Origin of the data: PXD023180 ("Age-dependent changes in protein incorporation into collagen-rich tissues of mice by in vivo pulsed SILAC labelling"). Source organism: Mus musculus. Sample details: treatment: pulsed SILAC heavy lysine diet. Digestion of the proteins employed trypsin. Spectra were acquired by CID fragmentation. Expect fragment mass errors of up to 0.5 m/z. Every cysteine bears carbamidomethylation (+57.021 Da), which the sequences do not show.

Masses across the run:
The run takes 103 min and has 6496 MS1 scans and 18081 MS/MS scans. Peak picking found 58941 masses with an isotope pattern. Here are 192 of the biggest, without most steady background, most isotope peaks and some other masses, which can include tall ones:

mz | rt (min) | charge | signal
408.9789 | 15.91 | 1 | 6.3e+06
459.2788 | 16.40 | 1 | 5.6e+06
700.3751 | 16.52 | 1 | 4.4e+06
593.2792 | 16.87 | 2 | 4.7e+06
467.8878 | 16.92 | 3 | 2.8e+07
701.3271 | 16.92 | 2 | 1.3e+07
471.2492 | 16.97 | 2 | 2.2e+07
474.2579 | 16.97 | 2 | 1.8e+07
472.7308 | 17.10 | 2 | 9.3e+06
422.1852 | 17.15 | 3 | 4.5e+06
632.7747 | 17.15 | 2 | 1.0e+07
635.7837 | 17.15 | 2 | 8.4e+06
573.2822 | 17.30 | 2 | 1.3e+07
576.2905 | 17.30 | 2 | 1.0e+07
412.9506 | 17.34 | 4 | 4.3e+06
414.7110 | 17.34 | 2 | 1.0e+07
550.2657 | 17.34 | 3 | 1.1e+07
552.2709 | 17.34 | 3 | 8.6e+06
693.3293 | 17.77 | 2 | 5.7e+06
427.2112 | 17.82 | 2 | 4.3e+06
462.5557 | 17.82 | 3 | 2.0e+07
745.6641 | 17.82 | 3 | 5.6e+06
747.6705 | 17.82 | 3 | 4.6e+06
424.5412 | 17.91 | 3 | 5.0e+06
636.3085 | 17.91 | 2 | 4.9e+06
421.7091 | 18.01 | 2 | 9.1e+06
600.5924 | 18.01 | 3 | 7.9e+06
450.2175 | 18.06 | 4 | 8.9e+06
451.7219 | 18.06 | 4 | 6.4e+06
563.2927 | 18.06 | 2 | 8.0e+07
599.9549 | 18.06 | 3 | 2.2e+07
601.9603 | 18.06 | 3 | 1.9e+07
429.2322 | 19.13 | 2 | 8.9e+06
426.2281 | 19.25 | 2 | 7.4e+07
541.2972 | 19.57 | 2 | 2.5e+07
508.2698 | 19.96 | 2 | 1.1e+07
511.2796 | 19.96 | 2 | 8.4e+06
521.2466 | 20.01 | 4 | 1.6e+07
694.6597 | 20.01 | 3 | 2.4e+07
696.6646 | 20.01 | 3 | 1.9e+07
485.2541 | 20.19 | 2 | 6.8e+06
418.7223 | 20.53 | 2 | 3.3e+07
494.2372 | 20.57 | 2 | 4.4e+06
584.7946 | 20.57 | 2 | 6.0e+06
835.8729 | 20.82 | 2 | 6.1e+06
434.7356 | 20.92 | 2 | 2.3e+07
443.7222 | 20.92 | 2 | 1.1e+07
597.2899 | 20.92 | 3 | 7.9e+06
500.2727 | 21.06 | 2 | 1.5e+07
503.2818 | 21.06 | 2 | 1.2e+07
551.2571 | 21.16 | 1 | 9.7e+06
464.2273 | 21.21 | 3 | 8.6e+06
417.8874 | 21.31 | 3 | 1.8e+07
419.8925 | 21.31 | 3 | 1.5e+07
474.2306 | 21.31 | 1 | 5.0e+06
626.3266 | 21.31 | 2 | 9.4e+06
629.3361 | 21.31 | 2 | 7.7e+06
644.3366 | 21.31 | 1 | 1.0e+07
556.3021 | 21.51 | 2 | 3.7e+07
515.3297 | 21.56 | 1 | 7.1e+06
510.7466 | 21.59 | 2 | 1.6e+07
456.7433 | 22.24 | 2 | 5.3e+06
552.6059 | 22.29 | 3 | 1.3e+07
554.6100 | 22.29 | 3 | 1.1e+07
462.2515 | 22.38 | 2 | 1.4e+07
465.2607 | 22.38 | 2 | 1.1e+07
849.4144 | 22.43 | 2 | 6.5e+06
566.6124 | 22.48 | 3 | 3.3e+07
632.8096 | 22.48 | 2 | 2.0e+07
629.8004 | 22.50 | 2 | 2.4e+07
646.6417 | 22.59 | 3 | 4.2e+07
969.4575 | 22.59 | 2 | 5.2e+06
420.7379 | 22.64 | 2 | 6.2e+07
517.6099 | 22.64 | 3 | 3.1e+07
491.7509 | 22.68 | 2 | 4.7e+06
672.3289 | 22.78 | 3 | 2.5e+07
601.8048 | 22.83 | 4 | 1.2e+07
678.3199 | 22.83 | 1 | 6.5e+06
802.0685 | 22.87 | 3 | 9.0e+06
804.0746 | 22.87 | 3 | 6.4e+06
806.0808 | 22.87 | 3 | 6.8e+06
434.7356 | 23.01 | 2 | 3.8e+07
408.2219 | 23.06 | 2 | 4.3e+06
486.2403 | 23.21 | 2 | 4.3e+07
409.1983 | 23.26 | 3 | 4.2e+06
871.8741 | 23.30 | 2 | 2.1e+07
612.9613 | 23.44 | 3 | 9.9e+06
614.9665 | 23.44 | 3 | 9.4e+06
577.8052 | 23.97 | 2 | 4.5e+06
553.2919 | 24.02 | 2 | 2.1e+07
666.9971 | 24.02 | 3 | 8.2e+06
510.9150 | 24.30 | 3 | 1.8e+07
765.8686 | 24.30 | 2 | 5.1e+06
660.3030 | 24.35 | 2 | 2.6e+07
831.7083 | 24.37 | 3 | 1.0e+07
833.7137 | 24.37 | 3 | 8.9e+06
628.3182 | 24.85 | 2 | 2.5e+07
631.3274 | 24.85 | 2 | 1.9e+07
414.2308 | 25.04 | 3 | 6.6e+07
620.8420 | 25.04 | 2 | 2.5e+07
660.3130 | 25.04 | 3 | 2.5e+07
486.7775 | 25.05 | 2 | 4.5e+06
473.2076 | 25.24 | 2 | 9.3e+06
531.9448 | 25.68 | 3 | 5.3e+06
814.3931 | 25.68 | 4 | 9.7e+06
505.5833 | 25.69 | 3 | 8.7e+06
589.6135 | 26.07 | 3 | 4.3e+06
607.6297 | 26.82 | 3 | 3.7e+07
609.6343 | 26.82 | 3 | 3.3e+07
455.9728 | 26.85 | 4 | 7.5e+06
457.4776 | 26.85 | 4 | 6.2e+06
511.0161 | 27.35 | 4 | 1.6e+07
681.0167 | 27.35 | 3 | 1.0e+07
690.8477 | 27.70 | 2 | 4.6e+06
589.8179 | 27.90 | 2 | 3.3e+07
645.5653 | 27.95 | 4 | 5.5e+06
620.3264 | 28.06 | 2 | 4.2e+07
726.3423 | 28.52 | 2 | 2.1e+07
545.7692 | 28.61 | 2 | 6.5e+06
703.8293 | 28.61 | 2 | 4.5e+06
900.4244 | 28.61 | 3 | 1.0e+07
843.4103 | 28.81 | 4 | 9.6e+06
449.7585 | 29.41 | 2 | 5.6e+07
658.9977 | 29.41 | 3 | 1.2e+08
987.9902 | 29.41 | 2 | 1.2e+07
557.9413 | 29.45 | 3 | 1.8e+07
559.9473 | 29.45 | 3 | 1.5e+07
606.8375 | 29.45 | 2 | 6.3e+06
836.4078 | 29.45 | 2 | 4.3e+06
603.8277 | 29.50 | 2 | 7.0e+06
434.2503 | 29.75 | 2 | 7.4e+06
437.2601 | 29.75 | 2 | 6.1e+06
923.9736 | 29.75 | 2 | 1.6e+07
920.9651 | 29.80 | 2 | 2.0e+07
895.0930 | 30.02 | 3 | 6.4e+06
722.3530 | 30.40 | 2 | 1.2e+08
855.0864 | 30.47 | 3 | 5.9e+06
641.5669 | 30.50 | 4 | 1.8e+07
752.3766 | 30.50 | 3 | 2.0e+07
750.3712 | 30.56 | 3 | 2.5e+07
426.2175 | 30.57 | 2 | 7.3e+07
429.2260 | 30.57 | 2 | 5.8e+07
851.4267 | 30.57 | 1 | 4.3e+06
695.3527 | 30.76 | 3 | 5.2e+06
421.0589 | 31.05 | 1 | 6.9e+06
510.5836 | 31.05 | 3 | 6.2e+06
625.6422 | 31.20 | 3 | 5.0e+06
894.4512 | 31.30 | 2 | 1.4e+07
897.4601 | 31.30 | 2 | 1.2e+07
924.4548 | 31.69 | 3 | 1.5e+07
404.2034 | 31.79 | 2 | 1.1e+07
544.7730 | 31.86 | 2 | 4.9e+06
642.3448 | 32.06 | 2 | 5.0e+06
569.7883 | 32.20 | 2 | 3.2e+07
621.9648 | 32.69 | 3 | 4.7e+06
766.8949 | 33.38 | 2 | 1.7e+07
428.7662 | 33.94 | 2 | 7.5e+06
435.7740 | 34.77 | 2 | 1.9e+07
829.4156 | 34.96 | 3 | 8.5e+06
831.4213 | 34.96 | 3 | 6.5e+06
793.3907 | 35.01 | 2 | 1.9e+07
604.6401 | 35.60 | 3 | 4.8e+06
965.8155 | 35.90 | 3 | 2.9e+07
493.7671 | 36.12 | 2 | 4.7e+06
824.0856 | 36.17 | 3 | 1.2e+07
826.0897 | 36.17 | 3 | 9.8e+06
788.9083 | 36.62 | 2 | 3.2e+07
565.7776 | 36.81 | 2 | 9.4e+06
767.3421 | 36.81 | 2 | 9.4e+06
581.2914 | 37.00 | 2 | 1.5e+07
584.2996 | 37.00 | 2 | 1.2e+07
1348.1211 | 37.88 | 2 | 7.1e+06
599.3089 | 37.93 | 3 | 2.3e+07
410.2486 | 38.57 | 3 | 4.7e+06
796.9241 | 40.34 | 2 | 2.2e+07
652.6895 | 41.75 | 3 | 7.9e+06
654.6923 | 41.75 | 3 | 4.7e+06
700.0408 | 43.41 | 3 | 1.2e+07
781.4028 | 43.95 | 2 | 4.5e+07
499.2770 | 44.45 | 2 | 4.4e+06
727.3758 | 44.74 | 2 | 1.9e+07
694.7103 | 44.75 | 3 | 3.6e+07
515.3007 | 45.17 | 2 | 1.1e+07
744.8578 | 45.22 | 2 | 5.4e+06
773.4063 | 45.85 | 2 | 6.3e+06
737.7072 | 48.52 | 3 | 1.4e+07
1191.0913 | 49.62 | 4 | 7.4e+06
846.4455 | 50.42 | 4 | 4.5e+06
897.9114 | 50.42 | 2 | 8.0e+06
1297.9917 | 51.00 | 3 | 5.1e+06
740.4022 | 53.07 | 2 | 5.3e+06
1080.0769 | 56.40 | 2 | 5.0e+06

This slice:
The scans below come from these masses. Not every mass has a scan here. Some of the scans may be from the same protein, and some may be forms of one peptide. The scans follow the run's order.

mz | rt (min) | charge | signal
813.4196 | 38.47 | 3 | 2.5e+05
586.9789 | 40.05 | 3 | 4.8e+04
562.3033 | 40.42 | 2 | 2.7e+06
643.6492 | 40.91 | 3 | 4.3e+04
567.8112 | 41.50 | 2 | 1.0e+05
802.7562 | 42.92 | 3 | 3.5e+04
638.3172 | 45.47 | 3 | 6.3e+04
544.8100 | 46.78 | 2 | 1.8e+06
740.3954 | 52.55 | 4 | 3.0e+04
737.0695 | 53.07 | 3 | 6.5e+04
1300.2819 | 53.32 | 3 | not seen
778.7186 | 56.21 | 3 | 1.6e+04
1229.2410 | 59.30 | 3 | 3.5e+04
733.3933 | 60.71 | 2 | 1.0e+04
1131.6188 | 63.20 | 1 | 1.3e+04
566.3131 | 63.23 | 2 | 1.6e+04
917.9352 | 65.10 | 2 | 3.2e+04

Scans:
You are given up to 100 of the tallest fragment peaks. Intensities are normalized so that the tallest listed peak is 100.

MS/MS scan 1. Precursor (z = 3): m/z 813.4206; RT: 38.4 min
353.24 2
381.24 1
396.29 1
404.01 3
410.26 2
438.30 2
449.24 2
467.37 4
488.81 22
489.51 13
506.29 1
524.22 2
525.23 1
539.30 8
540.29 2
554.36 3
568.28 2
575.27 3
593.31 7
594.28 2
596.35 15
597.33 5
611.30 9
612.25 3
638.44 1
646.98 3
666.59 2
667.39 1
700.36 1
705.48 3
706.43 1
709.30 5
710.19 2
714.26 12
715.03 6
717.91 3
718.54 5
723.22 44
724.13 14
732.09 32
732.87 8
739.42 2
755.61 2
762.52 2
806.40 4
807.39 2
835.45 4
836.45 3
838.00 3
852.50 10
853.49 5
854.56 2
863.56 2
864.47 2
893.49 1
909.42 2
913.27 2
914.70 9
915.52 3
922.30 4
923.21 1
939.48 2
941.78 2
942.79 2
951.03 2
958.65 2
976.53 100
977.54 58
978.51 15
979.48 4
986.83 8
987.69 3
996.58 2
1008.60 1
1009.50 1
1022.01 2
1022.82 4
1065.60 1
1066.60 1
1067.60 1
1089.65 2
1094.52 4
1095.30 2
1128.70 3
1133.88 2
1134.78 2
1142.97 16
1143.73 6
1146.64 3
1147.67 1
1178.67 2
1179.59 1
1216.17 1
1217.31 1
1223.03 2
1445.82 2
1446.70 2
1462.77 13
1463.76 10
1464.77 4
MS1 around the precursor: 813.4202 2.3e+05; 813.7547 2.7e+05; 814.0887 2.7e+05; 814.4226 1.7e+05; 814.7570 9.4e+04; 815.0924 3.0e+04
Interpretation: GPPGSAGSPGKDGLNGLP[+15.9949]GPIGPP[+15.9949]GPR
Estimated probability: 65%
Close rivals: none in contention
Peak annotations:
539.30 → y5
596.35 → y6
709.30 → y7
806.40 → y8
863.56 → y9
976.53 → y10
488.81 → y10^2+
1146.64 → y12
914.70 → y19^2+
1142.97 → y25^2+
467.37 → b6
524.22 → b7
611.30 → b8
1178.67 → b14
646.98 → b15^2+
1462.77 → b17
732.09 → b17^2+
1128.70 → y12-H2O
593.31 → b8-H2O
540.29 → y5 isotope
594.28 → b8-H2O isotope
597.33 → y6 isotope
612.25 → b8 isotope
710.19 → y7 isotope
807.39 → y8 isotope
977.54 → y10 isotope
1147.67 → y12 isotope
1179.59 → b14 isotope
1463.76 → b17 isotope

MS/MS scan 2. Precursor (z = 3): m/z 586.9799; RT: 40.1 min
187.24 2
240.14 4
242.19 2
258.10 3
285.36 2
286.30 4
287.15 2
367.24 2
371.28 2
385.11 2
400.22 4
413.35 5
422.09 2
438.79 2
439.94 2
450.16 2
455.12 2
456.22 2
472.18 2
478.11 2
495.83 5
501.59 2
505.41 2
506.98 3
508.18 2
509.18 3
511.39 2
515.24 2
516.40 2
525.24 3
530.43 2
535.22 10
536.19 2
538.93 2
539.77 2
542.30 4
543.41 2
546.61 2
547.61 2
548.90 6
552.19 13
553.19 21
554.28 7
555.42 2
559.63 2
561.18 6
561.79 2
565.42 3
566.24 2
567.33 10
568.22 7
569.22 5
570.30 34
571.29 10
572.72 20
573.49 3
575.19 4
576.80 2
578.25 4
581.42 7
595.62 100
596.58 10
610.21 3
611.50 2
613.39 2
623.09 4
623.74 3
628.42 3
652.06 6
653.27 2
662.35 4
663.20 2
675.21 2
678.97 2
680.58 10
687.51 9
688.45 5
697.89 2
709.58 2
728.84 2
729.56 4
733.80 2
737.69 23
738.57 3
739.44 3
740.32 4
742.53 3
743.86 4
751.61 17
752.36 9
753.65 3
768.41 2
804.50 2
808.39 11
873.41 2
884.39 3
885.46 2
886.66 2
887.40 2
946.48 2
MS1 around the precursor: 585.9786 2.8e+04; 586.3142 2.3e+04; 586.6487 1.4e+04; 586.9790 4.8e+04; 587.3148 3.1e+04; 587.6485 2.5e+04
Interpretation: no peptide assigned

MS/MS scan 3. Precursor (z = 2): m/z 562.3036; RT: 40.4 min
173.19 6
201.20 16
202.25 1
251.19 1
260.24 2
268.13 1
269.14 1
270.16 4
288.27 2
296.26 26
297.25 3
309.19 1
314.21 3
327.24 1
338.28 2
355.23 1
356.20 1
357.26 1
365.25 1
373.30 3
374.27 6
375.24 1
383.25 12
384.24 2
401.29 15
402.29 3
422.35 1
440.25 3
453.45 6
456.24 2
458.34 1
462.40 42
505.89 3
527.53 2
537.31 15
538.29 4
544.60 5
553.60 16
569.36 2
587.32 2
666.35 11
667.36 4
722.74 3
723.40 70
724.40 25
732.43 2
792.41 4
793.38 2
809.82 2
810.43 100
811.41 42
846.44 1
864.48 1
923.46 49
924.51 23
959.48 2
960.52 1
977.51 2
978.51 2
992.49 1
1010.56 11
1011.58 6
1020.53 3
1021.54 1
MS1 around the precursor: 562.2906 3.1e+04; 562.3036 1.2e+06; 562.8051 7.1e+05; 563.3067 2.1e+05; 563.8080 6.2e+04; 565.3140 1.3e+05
Interpretation: LSISGEYNLK
Estimated probability: 99%
Close rivals: none in contention
Peak annotations:
260.24 → y2
374.27 → y3
537.31 → y4
666.35 → y5
723.40 → y6
810.43 → y7
923.46 → y8
462.40 → y8^2+
1010.56 → y9
505.89 → y9^2+
201.20 → b2
314.21 → b3
401.29 → b4
587.32 → b6
864.48 → b8
977.51 → b9
792.41 → y7-H2O
296.26 → b3-H2O
383.25 → b4-H2O
440.25 → b5-H2O
569.36 → b6-H2O
173.19 → a2
373.30 → a4
553.60 → precursor-H2O^2+
375.24 → y3 isotope
402.29 → b4 isotope
538.29 → y4 isotope
667.36 → y5 isotope
724.40 → y6 isotope
811.41 → y7 isotope
924.51 → y8 isotope
978.51 → b9 isotope
1011.58 → y9 isotope

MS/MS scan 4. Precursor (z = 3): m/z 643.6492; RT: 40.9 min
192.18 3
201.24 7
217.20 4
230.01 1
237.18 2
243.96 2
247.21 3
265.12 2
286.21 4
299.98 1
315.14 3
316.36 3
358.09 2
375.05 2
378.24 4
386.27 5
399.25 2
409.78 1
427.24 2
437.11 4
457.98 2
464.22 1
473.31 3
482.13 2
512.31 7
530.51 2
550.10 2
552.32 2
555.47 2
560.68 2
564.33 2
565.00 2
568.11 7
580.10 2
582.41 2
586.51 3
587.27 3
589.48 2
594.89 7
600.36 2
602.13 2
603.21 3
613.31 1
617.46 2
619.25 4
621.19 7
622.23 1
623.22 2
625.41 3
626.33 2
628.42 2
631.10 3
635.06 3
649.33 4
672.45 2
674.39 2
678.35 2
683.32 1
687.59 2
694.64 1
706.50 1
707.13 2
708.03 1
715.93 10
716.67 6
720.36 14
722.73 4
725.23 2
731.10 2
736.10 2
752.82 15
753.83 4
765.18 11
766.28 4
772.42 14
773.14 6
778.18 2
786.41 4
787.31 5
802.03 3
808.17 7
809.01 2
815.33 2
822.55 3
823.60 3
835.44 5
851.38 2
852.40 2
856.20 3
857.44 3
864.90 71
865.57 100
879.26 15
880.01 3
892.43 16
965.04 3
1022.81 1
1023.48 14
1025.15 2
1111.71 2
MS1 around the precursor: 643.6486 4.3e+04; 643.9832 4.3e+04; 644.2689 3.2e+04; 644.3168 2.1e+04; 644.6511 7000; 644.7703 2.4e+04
Interpretation: TVNALEIELQAQHCM[+15.9949]R
Estimated probability: 99%
Close rivals: none in contention
Peak annotations:
619.25 → y4
594.89 → y9^2+
772.42 → y12^2+
864.90 → y14^2+
201.24 → b2
315.14 → b3
386.27 → b4

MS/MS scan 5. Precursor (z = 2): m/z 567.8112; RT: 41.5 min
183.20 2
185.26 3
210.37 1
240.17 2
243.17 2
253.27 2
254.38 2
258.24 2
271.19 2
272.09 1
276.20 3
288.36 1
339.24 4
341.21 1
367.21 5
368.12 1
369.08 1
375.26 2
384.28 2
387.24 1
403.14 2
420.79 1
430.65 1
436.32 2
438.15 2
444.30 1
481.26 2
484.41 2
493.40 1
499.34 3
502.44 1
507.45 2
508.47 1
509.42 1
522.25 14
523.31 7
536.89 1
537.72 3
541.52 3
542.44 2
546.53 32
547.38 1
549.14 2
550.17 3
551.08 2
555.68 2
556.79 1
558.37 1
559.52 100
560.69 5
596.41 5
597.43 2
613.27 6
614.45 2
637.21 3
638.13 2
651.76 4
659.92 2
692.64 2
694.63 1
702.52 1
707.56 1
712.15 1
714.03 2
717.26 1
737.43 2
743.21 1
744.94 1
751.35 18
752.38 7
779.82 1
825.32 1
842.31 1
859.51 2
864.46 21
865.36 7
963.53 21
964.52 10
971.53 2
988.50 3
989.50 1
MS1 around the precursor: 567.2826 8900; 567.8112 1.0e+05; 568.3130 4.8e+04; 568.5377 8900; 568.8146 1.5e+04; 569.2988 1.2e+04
Interpretation: [+43.0058]-KVINDFVEK
Estimated probability: 90%
Close rivals: none in contention
Peak annotations:
276.20 → y2
375.26 → y3
522.25 → y4
637.21 → y5
751.35 → y6
864.46 → y7
963.53 → y8
271.19 → b2
613.27 → b5
988.50 → b8
367.21 → b3-NH3
481.26 → b4-NH3
596.41 → b5-NH3
971.53 → b8-NH3
368.12 → b3-NH3 isotope
523.31 → y4 isotope
597.43 → b5-NH3 isotope
614.45 → b5 isotope
752.38 → y6 isotope
865.36 → y7 isotope
964.52 → y8 isotope
989.50 → b8 isotope

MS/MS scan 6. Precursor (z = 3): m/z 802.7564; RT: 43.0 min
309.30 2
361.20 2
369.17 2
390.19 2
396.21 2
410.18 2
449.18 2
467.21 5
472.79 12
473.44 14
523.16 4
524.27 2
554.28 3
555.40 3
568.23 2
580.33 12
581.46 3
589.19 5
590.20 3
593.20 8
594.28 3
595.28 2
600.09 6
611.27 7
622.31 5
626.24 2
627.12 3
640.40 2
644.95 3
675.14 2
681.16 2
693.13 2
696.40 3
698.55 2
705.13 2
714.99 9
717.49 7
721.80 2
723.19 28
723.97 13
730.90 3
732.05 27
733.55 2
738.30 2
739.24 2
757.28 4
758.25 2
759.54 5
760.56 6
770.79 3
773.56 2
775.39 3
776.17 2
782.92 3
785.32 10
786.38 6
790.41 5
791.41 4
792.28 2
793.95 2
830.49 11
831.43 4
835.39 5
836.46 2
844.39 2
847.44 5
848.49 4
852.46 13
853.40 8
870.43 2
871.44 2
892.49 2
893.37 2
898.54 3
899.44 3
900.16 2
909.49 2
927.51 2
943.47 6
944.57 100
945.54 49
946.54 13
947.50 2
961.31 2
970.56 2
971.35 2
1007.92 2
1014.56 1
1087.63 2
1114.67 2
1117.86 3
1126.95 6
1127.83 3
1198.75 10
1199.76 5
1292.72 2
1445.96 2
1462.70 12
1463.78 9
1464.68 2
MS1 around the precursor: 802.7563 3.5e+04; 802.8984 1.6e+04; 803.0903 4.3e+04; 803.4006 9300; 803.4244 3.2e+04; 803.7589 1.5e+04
Interpretation: GPPGSAGSPGKDGLNGLPGPIGPPGPR
Estimated probability: 99%
Close rivals: none in contention
Peak annotations:
523.16 → y5
580.33 → y6
790.41 → y8
847.44 → y9
944.57 → y10
472.79 → y10^2+
898.54 → y19^2+
396.21 → b5
467.21 → b6
611.27 → b8
1462.70 → b17
732.05 → b17^2+
830.49 → y9-NH3
449.18 → b6-H2O
593.20 → b8-H2O
581.46 → y6 isotope
594.28 → b8-H2O isotope
831.43 → y9-NH3 isotope
945.54 → y10 isotope
1463.78 → b17 isotope

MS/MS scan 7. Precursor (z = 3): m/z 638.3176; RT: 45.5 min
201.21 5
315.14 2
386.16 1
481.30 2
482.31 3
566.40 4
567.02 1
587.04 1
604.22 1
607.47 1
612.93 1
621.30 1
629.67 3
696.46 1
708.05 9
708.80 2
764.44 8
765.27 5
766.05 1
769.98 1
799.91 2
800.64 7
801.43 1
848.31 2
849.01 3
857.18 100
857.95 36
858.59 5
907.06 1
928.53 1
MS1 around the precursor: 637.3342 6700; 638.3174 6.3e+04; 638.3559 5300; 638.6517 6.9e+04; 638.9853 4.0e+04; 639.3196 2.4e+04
Relative to scan 4, the neutral mass is about 15.99 Da lighter. Shared peaks include that scan's b2 and b3. Moved by the same mass, divided by the ion's charge: that scan's y12^2+ to 764.44, y14^2+ to 857.18.
Interpretation: TVNALEIELQAQHCMR
Estimated probability: 90%
Close rivals: none in contention
Peak annotations:
708.05 → y11^2+
764.44 → y12^2+
799.91 → y13^2+
857.18 → y14^2+
201.21 → b2
315.14 → b3
482.31 → b5-NH3

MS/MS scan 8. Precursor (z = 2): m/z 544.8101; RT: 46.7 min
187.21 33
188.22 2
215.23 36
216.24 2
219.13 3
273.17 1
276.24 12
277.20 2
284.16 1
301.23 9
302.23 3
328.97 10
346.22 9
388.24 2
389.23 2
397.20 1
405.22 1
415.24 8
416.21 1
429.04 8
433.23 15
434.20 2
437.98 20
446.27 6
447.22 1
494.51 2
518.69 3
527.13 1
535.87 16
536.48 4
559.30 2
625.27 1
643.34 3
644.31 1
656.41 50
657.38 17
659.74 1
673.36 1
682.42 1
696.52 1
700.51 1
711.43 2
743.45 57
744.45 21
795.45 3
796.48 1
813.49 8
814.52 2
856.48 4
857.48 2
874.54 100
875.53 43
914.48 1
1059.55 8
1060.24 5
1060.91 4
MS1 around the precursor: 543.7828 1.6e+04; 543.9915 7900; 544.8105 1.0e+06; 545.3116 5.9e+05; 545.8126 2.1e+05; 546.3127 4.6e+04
Interpretation: TLMSPLGITR
Estimated probability: 99%
Close rivals: none in contention
Peak annotations:
276.24 → y2
389.23 → y3
446.27 → y4
656.41 → y6
328.97 → y6^2+
743.45 → y7
874.54 → y8
437.98 → y8^2+
215.23 → b2
346.22 → b3
433.23 → b4
643.34 → b6
813.49 → b8
856.48 → y8-H2O
429.04 → y8-H2O^2+
415.24 → b4-H2O
795.45 → b8-H2O
187.21 → a2
535.87 → precursor-H2O^2+
416.21 → b4-H2O isotope
434.20 → b4 isotope
447.22 → y4 isotope
644.31 → b6 isotope
657.38 → y6 isotope
744.45 → y7 isotope
796.48 → b8-H2O isotope
814.52 → b8 isotope
875.53 → y8 isotope

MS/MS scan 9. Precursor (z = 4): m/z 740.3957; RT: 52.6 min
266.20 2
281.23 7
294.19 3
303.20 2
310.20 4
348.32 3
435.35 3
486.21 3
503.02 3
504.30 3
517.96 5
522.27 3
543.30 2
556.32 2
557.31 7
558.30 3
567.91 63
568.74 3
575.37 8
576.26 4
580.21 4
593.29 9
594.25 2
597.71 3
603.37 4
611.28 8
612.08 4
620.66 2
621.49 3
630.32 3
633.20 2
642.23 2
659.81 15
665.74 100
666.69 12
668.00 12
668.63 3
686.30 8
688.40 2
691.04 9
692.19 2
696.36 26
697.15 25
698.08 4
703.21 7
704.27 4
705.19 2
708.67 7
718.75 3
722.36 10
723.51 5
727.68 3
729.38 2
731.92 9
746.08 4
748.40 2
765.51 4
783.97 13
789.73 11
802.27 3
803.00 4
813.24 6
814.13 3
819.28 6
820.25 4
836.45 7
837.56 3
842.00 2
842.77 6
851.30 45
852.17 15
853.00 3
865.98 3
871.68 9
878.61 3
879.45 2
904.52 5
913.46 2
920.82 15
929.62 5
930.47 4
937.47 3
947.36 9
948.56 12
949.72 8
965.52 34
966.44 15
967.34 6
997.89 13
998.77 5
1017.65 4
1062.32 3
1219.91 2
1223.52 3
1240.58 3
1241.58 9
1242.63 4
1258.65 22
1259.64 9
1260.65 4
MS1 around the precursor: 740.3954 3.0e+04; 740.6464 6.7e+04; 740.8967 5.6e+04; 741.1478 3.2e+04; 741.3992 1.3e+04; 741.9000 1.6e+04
Interpretation: SLFSSAENEPPVPLVGNWRPPQPVKGR
Estimated probability: 99%
Close rivals: none in contention
Peak annotations:
556.32 → y5
878.61 → y8
611.28 → y10^2+
668.00 → y11^2+
696.36 → y12^2+
851.30 → y15^2+
567.91 → y15^3+
997.89 → y18^2+
665.74 → y18^3+
789.73 → y21^3+
348.32 → b3
435.35 → b4
522.27 → b5
593.29 → b6
722.36 → b7
836.45 → b8
965.52 → b9
1258.65 → b12
504.30 → b5-H2O
947.36 → b9-H2O
1241.58 → b12-NH3 or b23-H2O^2+
594.25 → b6 isotope
723.51 → b7 isotope
837.56 → b8 isotope
966.44 → b9 isotope
1259.64 → b12 isotope

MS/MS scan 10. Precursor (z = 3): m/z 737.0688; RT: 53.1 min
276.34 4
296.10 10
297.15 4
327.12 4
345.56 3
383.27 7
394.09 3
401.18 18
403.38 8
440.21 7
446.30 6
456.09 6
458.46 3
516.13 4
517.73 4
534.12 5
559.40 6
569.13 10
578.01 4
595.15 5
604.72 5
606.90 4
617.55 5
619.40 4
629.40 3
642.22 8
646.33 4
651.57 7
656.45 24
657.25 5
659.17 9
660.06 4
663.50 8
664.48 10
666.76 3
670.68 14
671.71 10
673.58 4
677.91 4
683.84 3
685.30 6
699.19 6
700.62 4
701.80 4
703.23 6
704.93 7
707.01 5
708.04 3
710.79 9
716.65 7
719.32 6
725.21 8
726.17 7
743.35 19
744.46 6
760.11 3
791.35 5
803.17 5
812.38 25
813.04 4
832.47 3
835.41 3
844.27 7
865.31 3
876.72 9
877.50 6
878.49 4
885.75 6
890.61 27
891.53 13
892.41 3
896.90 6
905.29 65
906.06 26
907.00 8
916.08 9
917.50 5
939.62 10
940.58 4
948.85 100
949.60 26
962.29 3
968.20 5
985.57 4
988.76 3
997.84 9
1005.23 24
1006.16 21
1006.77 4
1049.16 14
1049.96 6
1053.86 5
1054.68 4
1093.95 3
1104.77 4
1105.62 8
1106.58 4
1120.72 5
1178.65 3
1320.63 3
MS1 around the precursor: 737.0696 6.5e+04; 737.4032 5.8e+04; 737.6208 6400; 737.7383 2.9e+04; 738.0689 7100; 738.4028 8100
Against scan 8, the neutral mass is about 1120.58 Da heavier. Shared peaks include scan 8's y4, y6 and y7.
Interpretation: LSISGEYNLKTLM[+15.9949]SPLGITR
Estimated probability: 99%
Close rivals: none in contention
Peak annotations:
446.30 → y4
559.40 → y5
656.45 → y6
743.35 → y7
890.61 → y8
1104.77 → y10
812.38 → y14^2+
876.72 → y15^2+
905.29 → y16^2+
948.85 → y17^2+
1005.23 → y18^2+
670.68 → y18^3+
401.18 → b4
1105.62 → b10
939.62 → y17-H2O^2+
296.10 → b3-H2O
383.27 → b4-H2O
664.48 → y12-H2O^2+ or y18-H2O^3+
744.46 → y7 isotope
891.53 → y8 isotope
1106.58 → b10 isotope

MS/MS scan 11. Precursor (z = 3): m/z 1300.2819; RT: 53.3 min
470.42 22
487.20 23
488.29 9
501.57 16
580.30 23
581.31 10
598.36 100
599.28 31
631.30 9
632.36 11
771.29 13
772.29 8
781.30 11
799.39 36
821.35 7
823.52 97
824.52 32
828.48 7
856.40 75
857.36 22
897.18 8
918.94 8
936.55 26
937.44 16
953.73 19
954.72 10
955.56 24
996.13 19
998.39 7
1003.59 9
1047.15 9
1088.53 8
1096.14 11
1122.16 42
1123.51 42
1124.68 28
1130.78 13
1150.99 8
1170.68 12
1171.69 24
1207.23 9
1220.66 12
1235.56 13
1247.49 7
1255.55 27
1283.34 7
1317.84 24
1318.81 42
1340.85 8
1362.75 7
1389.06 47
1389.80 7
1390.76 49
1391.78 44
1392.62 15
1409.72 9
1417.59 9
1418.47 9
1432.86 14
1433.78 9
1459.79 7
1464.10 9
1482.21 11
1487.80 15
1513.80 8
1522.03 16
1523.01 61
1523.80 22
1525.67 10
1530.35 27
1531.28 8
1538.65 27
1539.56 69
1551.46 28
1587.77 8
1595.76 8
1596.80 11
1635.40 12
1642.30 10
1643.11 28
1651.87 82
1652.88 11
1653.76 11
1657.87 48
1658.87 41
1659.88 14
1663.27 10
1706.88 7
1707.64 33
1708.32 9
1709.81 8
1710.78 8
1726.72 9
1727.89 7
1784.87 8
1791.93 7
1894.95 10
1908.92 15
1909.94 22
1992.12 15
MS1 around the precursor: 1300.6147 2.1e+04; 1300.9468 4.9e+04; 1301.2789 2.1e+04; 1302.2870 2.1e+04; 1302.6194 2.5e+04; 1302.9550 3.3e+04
Interpretation: GRTGDSGPAGPP[+15.9949]GPP[+15.9949]GPPGPP[+15.9949]GPPSGGYDFSFLPQPPQEK
Estimated probability: 30%
Close rivals: GRTGDSGPAGPP[+15.9949]GPP[+15.9949]GPP[+15.9949]GPPGPPSGGYDFSFLPQPPQEK, probability 25%; GRTGDSGPAGPP[+15.9949]GPPGPP[+15.9949]GPP[+15.9949]GPPSGGYDFSFLPQPPQEK, probability 10%
The site of the modification is ambiguous.
Peak annotations under the best match:
598.36 → y5
823.52 → y7
936.55 → y8
1170.68 → y10
1317.84 → y11
1432.86 → y12
1595.76 → y13
1709.81 → y15
996.13 → y18^2+
1255.55 → y24^2+
1389.06 → y27^2+
1417.59 → y28^2+
1663.27 → y34^2+
1706.88 → y35^2+
487.20 → b5
631.30 → b7
799.39 → b9
856.40 → b10
1123.51 → b13
1220.66 → b14
1390.76 → b16
1487.80 → b17
821.35 → b19^2+
1908.92 → b22
1003.59 → b23^2+
1482.21 → b32^2+
1538.65 → b33^2+
580.30 → y5-H2O
781.30 → b9-H2O
1642.30 → b35-H2O^2+
828.48 → a10
1362.75 → a16
1459.79 → a17
488.29 → b5 isotope
599.28 → y5 isotope
824.52 → y7 isotope
857.36 → b10 isotope
937.44 → y8 isotope
1124.68 → b13 isotope
1391.78 → b16 isotope
1433.78 → y12 isotope
1710.78 → y15 isotope
1909.94 → b22 isotope

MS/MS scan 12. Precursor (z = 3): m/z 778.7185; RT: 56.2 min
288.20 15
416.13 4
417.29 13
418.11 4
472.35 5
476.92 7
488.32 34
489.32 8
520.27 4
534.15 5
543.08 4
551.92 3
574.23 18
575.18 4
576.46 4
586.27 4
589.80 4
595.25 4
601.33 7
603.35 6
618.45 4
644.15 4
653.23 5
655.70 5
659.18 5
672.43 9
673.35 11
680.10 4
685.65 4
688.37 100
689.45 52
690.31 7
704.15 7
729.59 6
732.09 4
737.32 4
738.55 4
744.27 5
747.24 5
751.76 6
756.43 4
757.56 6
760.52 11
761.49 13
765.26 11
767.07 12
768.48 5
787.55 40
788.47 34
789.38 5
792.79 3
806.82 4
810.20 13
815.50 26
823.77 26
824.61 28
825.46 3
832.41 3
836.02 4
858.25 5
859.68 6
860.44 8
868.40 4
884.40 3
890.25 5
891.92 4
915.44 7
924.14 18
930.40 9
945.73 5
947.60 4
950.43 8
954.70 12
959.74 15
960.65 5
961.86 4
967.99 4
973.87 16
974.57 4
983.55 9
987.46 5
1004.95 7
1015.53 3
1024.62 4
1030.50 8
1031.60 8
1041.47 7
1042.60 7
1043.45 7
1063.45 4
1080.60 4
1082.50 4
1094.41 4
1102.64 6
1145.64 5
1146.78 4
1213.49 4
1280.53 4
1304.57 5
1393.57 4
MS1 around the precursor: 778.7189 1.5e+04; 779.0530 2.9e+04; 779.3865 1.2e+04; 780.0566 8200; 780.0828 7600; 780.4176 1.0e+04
Interpretation: IVDRM[+15.9949]DLAGDSDGWVSLAELR
Estimated probability: 99%
Close rivals: none in contention
Peak annotations:
288.20 → y2
417.29 → y3
488.32 → y4
601.33 → y5
688.37 → y6
787.55 → y7
973.87 → y8
1030.50 → y9
1145.64 → y10
738.55 → y14^2+
930.40 → b8
987.46 → b9
1102.64 → b10
1304.57 → b12
823.77 → b15^2+
924.14 → b17^2+
959.74 → b18^2+
1080.60 → b20^2+
672.43 → b13-H2O^2+
765.26 → b14-H2O^2+
950.43 → b18-H2O^2+
418.11 → y3 isotope
489.32 → y4 isotope
689.45 → y6 isotope
1146.78 → y10 isotope

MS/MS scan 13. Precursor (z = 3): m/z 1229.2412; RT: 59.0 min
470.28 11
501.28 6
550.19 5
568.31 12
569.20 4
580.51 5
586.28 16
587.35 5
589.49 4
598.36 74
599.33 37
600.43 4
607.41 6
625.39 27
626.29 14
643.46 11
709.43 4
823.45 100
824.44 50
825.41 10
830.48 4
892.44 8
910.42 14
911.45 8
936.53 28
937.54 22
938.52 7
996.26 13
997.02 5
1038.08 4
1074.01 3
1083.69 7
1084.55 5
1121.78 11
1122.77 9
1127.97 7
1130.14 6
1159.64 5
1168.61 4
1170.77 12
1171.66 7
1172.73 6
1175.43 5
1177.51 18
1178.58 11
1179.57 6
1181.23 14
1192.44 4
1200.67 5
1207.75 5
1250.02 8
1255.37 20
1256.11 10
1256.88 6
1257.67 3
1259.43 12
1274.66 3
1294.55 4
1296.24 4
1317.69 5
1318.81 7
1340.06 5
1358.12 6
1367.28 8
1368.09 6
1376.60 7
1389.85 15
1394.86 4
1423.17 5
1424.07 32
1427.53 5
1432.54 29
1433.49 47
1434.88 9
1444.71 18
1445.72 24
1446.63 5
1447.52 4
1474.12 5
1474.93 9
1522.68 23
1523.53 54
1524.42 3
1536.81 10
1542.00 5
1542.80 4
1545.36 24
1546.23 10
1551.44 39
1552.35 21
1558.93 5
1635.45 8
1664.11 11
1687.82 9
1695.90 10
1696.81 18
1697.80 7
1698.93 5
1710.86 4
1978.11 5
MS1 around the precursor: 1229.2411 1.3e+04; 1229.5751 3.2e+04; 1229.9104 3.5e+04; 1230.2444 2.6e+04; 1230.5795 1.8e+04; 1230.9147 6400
Interpretation: TGDSGPAGP[+15.9949]PGPP[+15.9949]GPP[+15.9949]GPPGPPSGGYDFSFLPQPPQEK
Estimated probability: 25%
Close rivals: TGDSGPAGPP[+15.9949]GPP[+15.9949]GP[+15.9949]PGPPGPPSGGYDFSFLPQPPQEK, probability 10%
The site of the modification is ambiguous.
Peak annotations under the best match:
501.28 → y4
598.36 → y5
823.45 → y7
936.53 → y8
1083.69 → y9
1170.77 → y10
1317.69 → y11
996.26 → y18^2+
1121.78 → y21^2+
1255.37 → y24^2+
1340.06 → y26^2+
1522.68 → y30^2+
586.28 → b7
910.42 → b11
1177.51 → b14
1444.71 → b17
1695.90 → b20
709.43 → y6-NH3
568.31 → b7-H2O
892.44 → b11-H2O
1423.17 → b31-H2O^2+
1696.81 → b36-H2O^2+
1432.54 → b31^2+ or y12
569.20 → b7-H2O isotope
587.35 → b7 isotope
599.33 → y5 isotope
824.44 → y7 isotope
911.45 → b11 isotope
1084.55 → y9 isotope
1171.66 → y10 isotope
1178.58 → b14 isotope

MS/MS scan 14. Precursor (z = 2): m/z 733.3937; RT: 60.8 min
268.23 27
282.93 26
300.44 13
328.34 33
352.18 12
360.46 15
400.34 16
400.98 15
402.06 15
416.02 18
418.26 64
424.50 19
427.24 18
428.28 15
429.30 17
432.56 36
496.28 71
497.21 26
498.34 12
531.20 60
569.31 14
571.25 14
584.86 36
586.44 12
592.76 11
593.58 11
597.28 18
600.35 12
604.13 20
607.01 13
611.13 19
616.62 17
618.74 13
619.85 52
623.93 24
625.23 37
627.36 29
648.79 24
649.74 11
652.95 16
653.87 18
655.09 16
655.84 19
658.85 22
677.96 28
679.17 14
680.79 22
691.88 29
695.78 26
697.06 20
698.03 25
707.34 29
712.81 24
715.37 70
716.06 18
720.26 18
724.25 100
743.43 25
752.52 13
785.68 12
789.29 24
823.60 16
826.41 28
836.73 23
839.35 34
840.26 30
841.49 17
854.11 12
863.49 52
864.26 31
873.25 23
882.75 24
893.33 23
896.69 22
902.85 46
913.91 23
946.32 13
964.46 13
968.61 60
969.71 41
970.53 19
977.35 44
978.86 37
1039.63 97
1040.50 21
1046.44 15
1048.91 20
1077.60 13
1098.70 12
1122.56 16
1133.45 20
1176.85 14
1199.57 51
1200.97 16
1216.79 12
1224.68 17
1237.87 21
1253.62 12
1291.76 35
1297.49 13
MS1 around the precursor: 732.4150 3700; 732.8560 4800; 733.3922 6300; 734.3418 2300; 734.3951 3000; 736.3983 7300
Interpretation: DIVVAETLEDLDK[+6.0201]
Estimated probability: 98%
Close rivals: none in contention
Peak annotations:
268.23 → y2
496.28 → y4
625.23 → y5
839.35 → y7
968.61 → y8
1039.63 → y9
1237.87 → y11
328.34 → b3
427.24 → b4
627.36 → b6
724.25 → precursor-H2O^2+
497.21 → y4 isotope
969.71 → y8 isotope
1040.50 → y9 isotope

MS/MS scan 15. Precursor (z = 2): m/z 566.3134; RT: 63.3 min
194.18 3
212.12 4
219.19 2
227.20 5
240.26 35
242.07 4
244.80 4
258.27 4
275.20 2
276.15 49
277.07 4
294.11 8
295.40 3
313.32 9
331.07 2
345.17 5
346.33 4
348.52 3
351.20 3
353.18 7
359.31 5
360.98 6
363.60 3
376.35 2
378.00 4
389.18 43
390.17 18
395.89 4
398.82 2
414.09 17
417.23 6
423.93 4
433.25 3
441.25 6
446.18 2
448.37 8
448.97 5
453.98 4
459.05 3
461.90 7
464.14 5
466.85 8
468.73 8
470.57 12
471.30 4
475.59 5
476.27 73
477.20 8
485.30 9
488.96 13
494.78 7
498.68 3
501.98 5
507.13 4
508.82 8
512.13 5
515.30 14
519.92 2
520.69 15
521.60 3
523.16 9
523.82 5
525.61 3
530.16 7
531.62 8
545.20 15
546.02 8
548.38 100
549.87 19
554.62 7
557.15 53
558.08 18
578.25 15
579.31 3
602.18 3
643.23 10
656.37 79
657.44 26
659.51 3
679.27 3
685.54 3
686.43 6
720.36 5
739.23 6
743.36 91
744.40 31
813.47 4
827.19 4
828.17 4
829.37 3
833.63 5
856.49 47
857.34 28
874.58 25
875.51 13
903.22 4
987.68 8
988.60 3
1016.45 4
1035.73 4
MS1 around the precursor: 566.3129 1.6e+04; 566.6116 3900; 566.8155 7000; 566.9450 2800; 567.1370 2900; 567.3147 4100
Compared with scan 8, this peptide measures about 43.01 Da heavier. Recurring here: scan 8's y2, y4, y6 and y8. Moved by the same mass: that scan's b4 to 476.27, b6 to 686.43, b8 to 856.49.
Interpretation: [+43.0058]-TLMSPLGITR
Estimated probability: 90%
Close rivals: none in contention
Peak annotations:
276.15 → y2
446.18 → y4
656.37 → y6
874.58 → y8
987.68 → y9
476.27 → b4
686.43 → b6
856.49 → b8
485.30 → y9-H2O^2+
389.18 → b3 or y3
743.36 → y7 or b7
557.15 → precursor-H2O^2+
477.20 → b4 isotope
657.44 → y6 isotope
857.34 → b8 isotope
875.51 → y8 isotope
988.60 → y9 isotope

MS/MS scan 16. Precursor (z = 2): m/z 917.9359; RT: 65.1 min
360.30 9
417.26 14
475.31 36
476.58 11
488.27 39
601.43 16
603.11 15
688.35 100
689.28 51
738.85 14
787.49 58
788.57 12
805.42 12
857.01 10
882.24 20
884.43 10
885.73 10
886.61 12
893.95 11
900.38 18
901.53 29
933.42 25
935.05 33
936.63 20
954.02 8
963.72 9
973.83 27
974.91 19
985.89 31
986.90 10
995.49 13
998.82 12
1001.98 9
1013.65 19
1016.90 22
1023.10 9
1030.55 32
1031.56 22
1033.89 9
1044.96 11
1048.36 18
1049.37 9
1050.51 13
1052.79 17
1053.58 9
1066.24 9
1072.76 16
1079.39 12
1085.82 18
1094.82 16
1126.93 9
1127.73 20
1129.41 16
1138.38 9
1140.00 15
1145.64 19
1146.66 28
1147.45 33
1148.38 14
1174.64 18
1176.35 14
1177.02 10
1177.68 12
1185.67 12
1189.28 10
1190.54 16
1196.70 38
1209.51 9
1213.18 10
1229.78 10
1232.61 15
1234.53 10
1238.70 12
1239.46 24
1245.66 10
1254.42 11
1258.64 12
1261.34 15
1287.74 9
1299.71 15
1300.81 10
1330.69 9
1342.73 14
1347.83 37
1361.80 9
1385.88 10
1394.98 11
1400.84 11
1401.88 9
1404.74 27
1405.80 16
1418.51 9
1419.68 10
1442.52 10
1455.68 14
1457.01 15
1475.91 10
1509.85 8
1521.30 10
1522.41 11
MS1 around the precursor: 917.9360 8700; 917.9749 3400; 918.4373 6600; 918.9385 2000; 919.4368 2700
Against scan 12, the neutral mass is about 499.28 Da lighter. The peaks in common include that scan's y3, y5, y6, y7, y9 and y10. Shifted by that mass: scan 12's b10 to 603.11 (b6 here), b12 to 805.42 (b8 here).
Interpretation: MDLAGDSDGWVSLAELR
Estimated probability: 99%
Close rivals: none in contention
Peak annotations:
417.26 → y3
601.43 → y5
688.35 → y6
787.49 → y7
1030.55 → y9
1145.64 → y10
1232.61 → y11
1347.83 → y12
1404.74 → y13
1475.91 → y14
360.30 → b3
603.11 → b6
805.42 → b8
1048.36 → b10
1147.45 → b11
1234.53 → b12
1129.41 → b11-H2O
488.27 → b5 or y4
689.28 → y6 isotope
788.57 → y7 isotope
1031.56 → y9 isotope
1049.37 → b10 isotope
1148.38 → b11 isotope
1405.80 → y13 isotope

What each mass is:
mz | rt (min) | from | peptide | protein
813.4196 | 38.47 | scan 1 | GPPGSAGSPGKDGLNGLP[+15.9949]GPIGPP[+15.9949]GPR (uncertain) | Col1a1, if the peptide is right
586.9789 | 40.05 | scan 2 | unknown | -
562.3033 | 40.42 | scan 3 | LSISGEYNLK | Serpina1c (or a close relative)
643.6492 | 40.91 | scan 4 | TVNALEIELQAQHCM[+15.9949]R | Krt31 (or a close relative)
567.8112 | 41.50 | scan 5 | [+43.0058]-KVINDFVEK | Serpina1c (or a close relative)
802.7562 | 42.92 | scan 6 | GPPGSAGSPGKDGLNGLPGPIGPPGPR | Col1a1
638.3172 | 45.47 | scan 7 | TVNALEIELQAQHCMR | Krt31 (or a close relative)
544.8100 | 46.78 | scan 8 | TLMSPLGITR | Serpina1c (or a close relative)
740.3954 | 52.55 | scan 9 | SLFSSAENEPPVPLVGNWRPPQPVKGR | Ca3
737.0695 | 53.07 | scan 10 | LSISGEYNLKTLM[+15.9949]SPLGITR | Serpina1c (or a close relative)
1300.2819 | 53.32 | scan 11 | GRTGDSGPAGPP[+15.9949]GPP[+15.9949]GPPGPP[+15.9949]GPPSGGYDFSFLPQPPQEK (only a guess) | Col1a1, if the peptide is right
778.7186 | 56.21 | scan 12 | IVDRM[+15.9949]DLAGDSDGWVSLAELR | Rcn3
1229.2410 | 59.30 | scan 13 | TGDSGPAGP[+15.9949]PGPP[+15.9949]GPP[+15.9949]GPPGPPSGGYDFSFLPQPPQEK (only a guess) | Col1a1, if the peptide is right
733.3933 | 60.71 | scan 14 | DIVVAETLEDLDK[+6.0201] | Rcn3
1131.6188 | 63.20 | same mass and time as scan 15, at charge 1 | [+43.0058]-TLMSPLGITR | Serpina1c (or a close relative)
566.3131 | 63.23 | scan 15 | [+43.0058]-TLMSPLGITR | Serpina1c (or a close relative)
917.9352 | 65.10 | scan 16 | MDLAGDSDGWVSLAELR | Rcn3

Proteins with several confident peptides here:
- Scans 3, 5, 8, 10 and 15: 4 peptides of Alpha-1-antitrypsin 1-3 (Serpina1c, Q00896). These scans cover residues 173-181 and 309-328 of its 412 residues. Each could also come from a close relative.
- Scans 12, 14 and 16: 3 peptides of Reticulocalbin-3 (Rcn3, Q8BH97). These scans cover residues 83-103 and 202-214 of its 328 residues.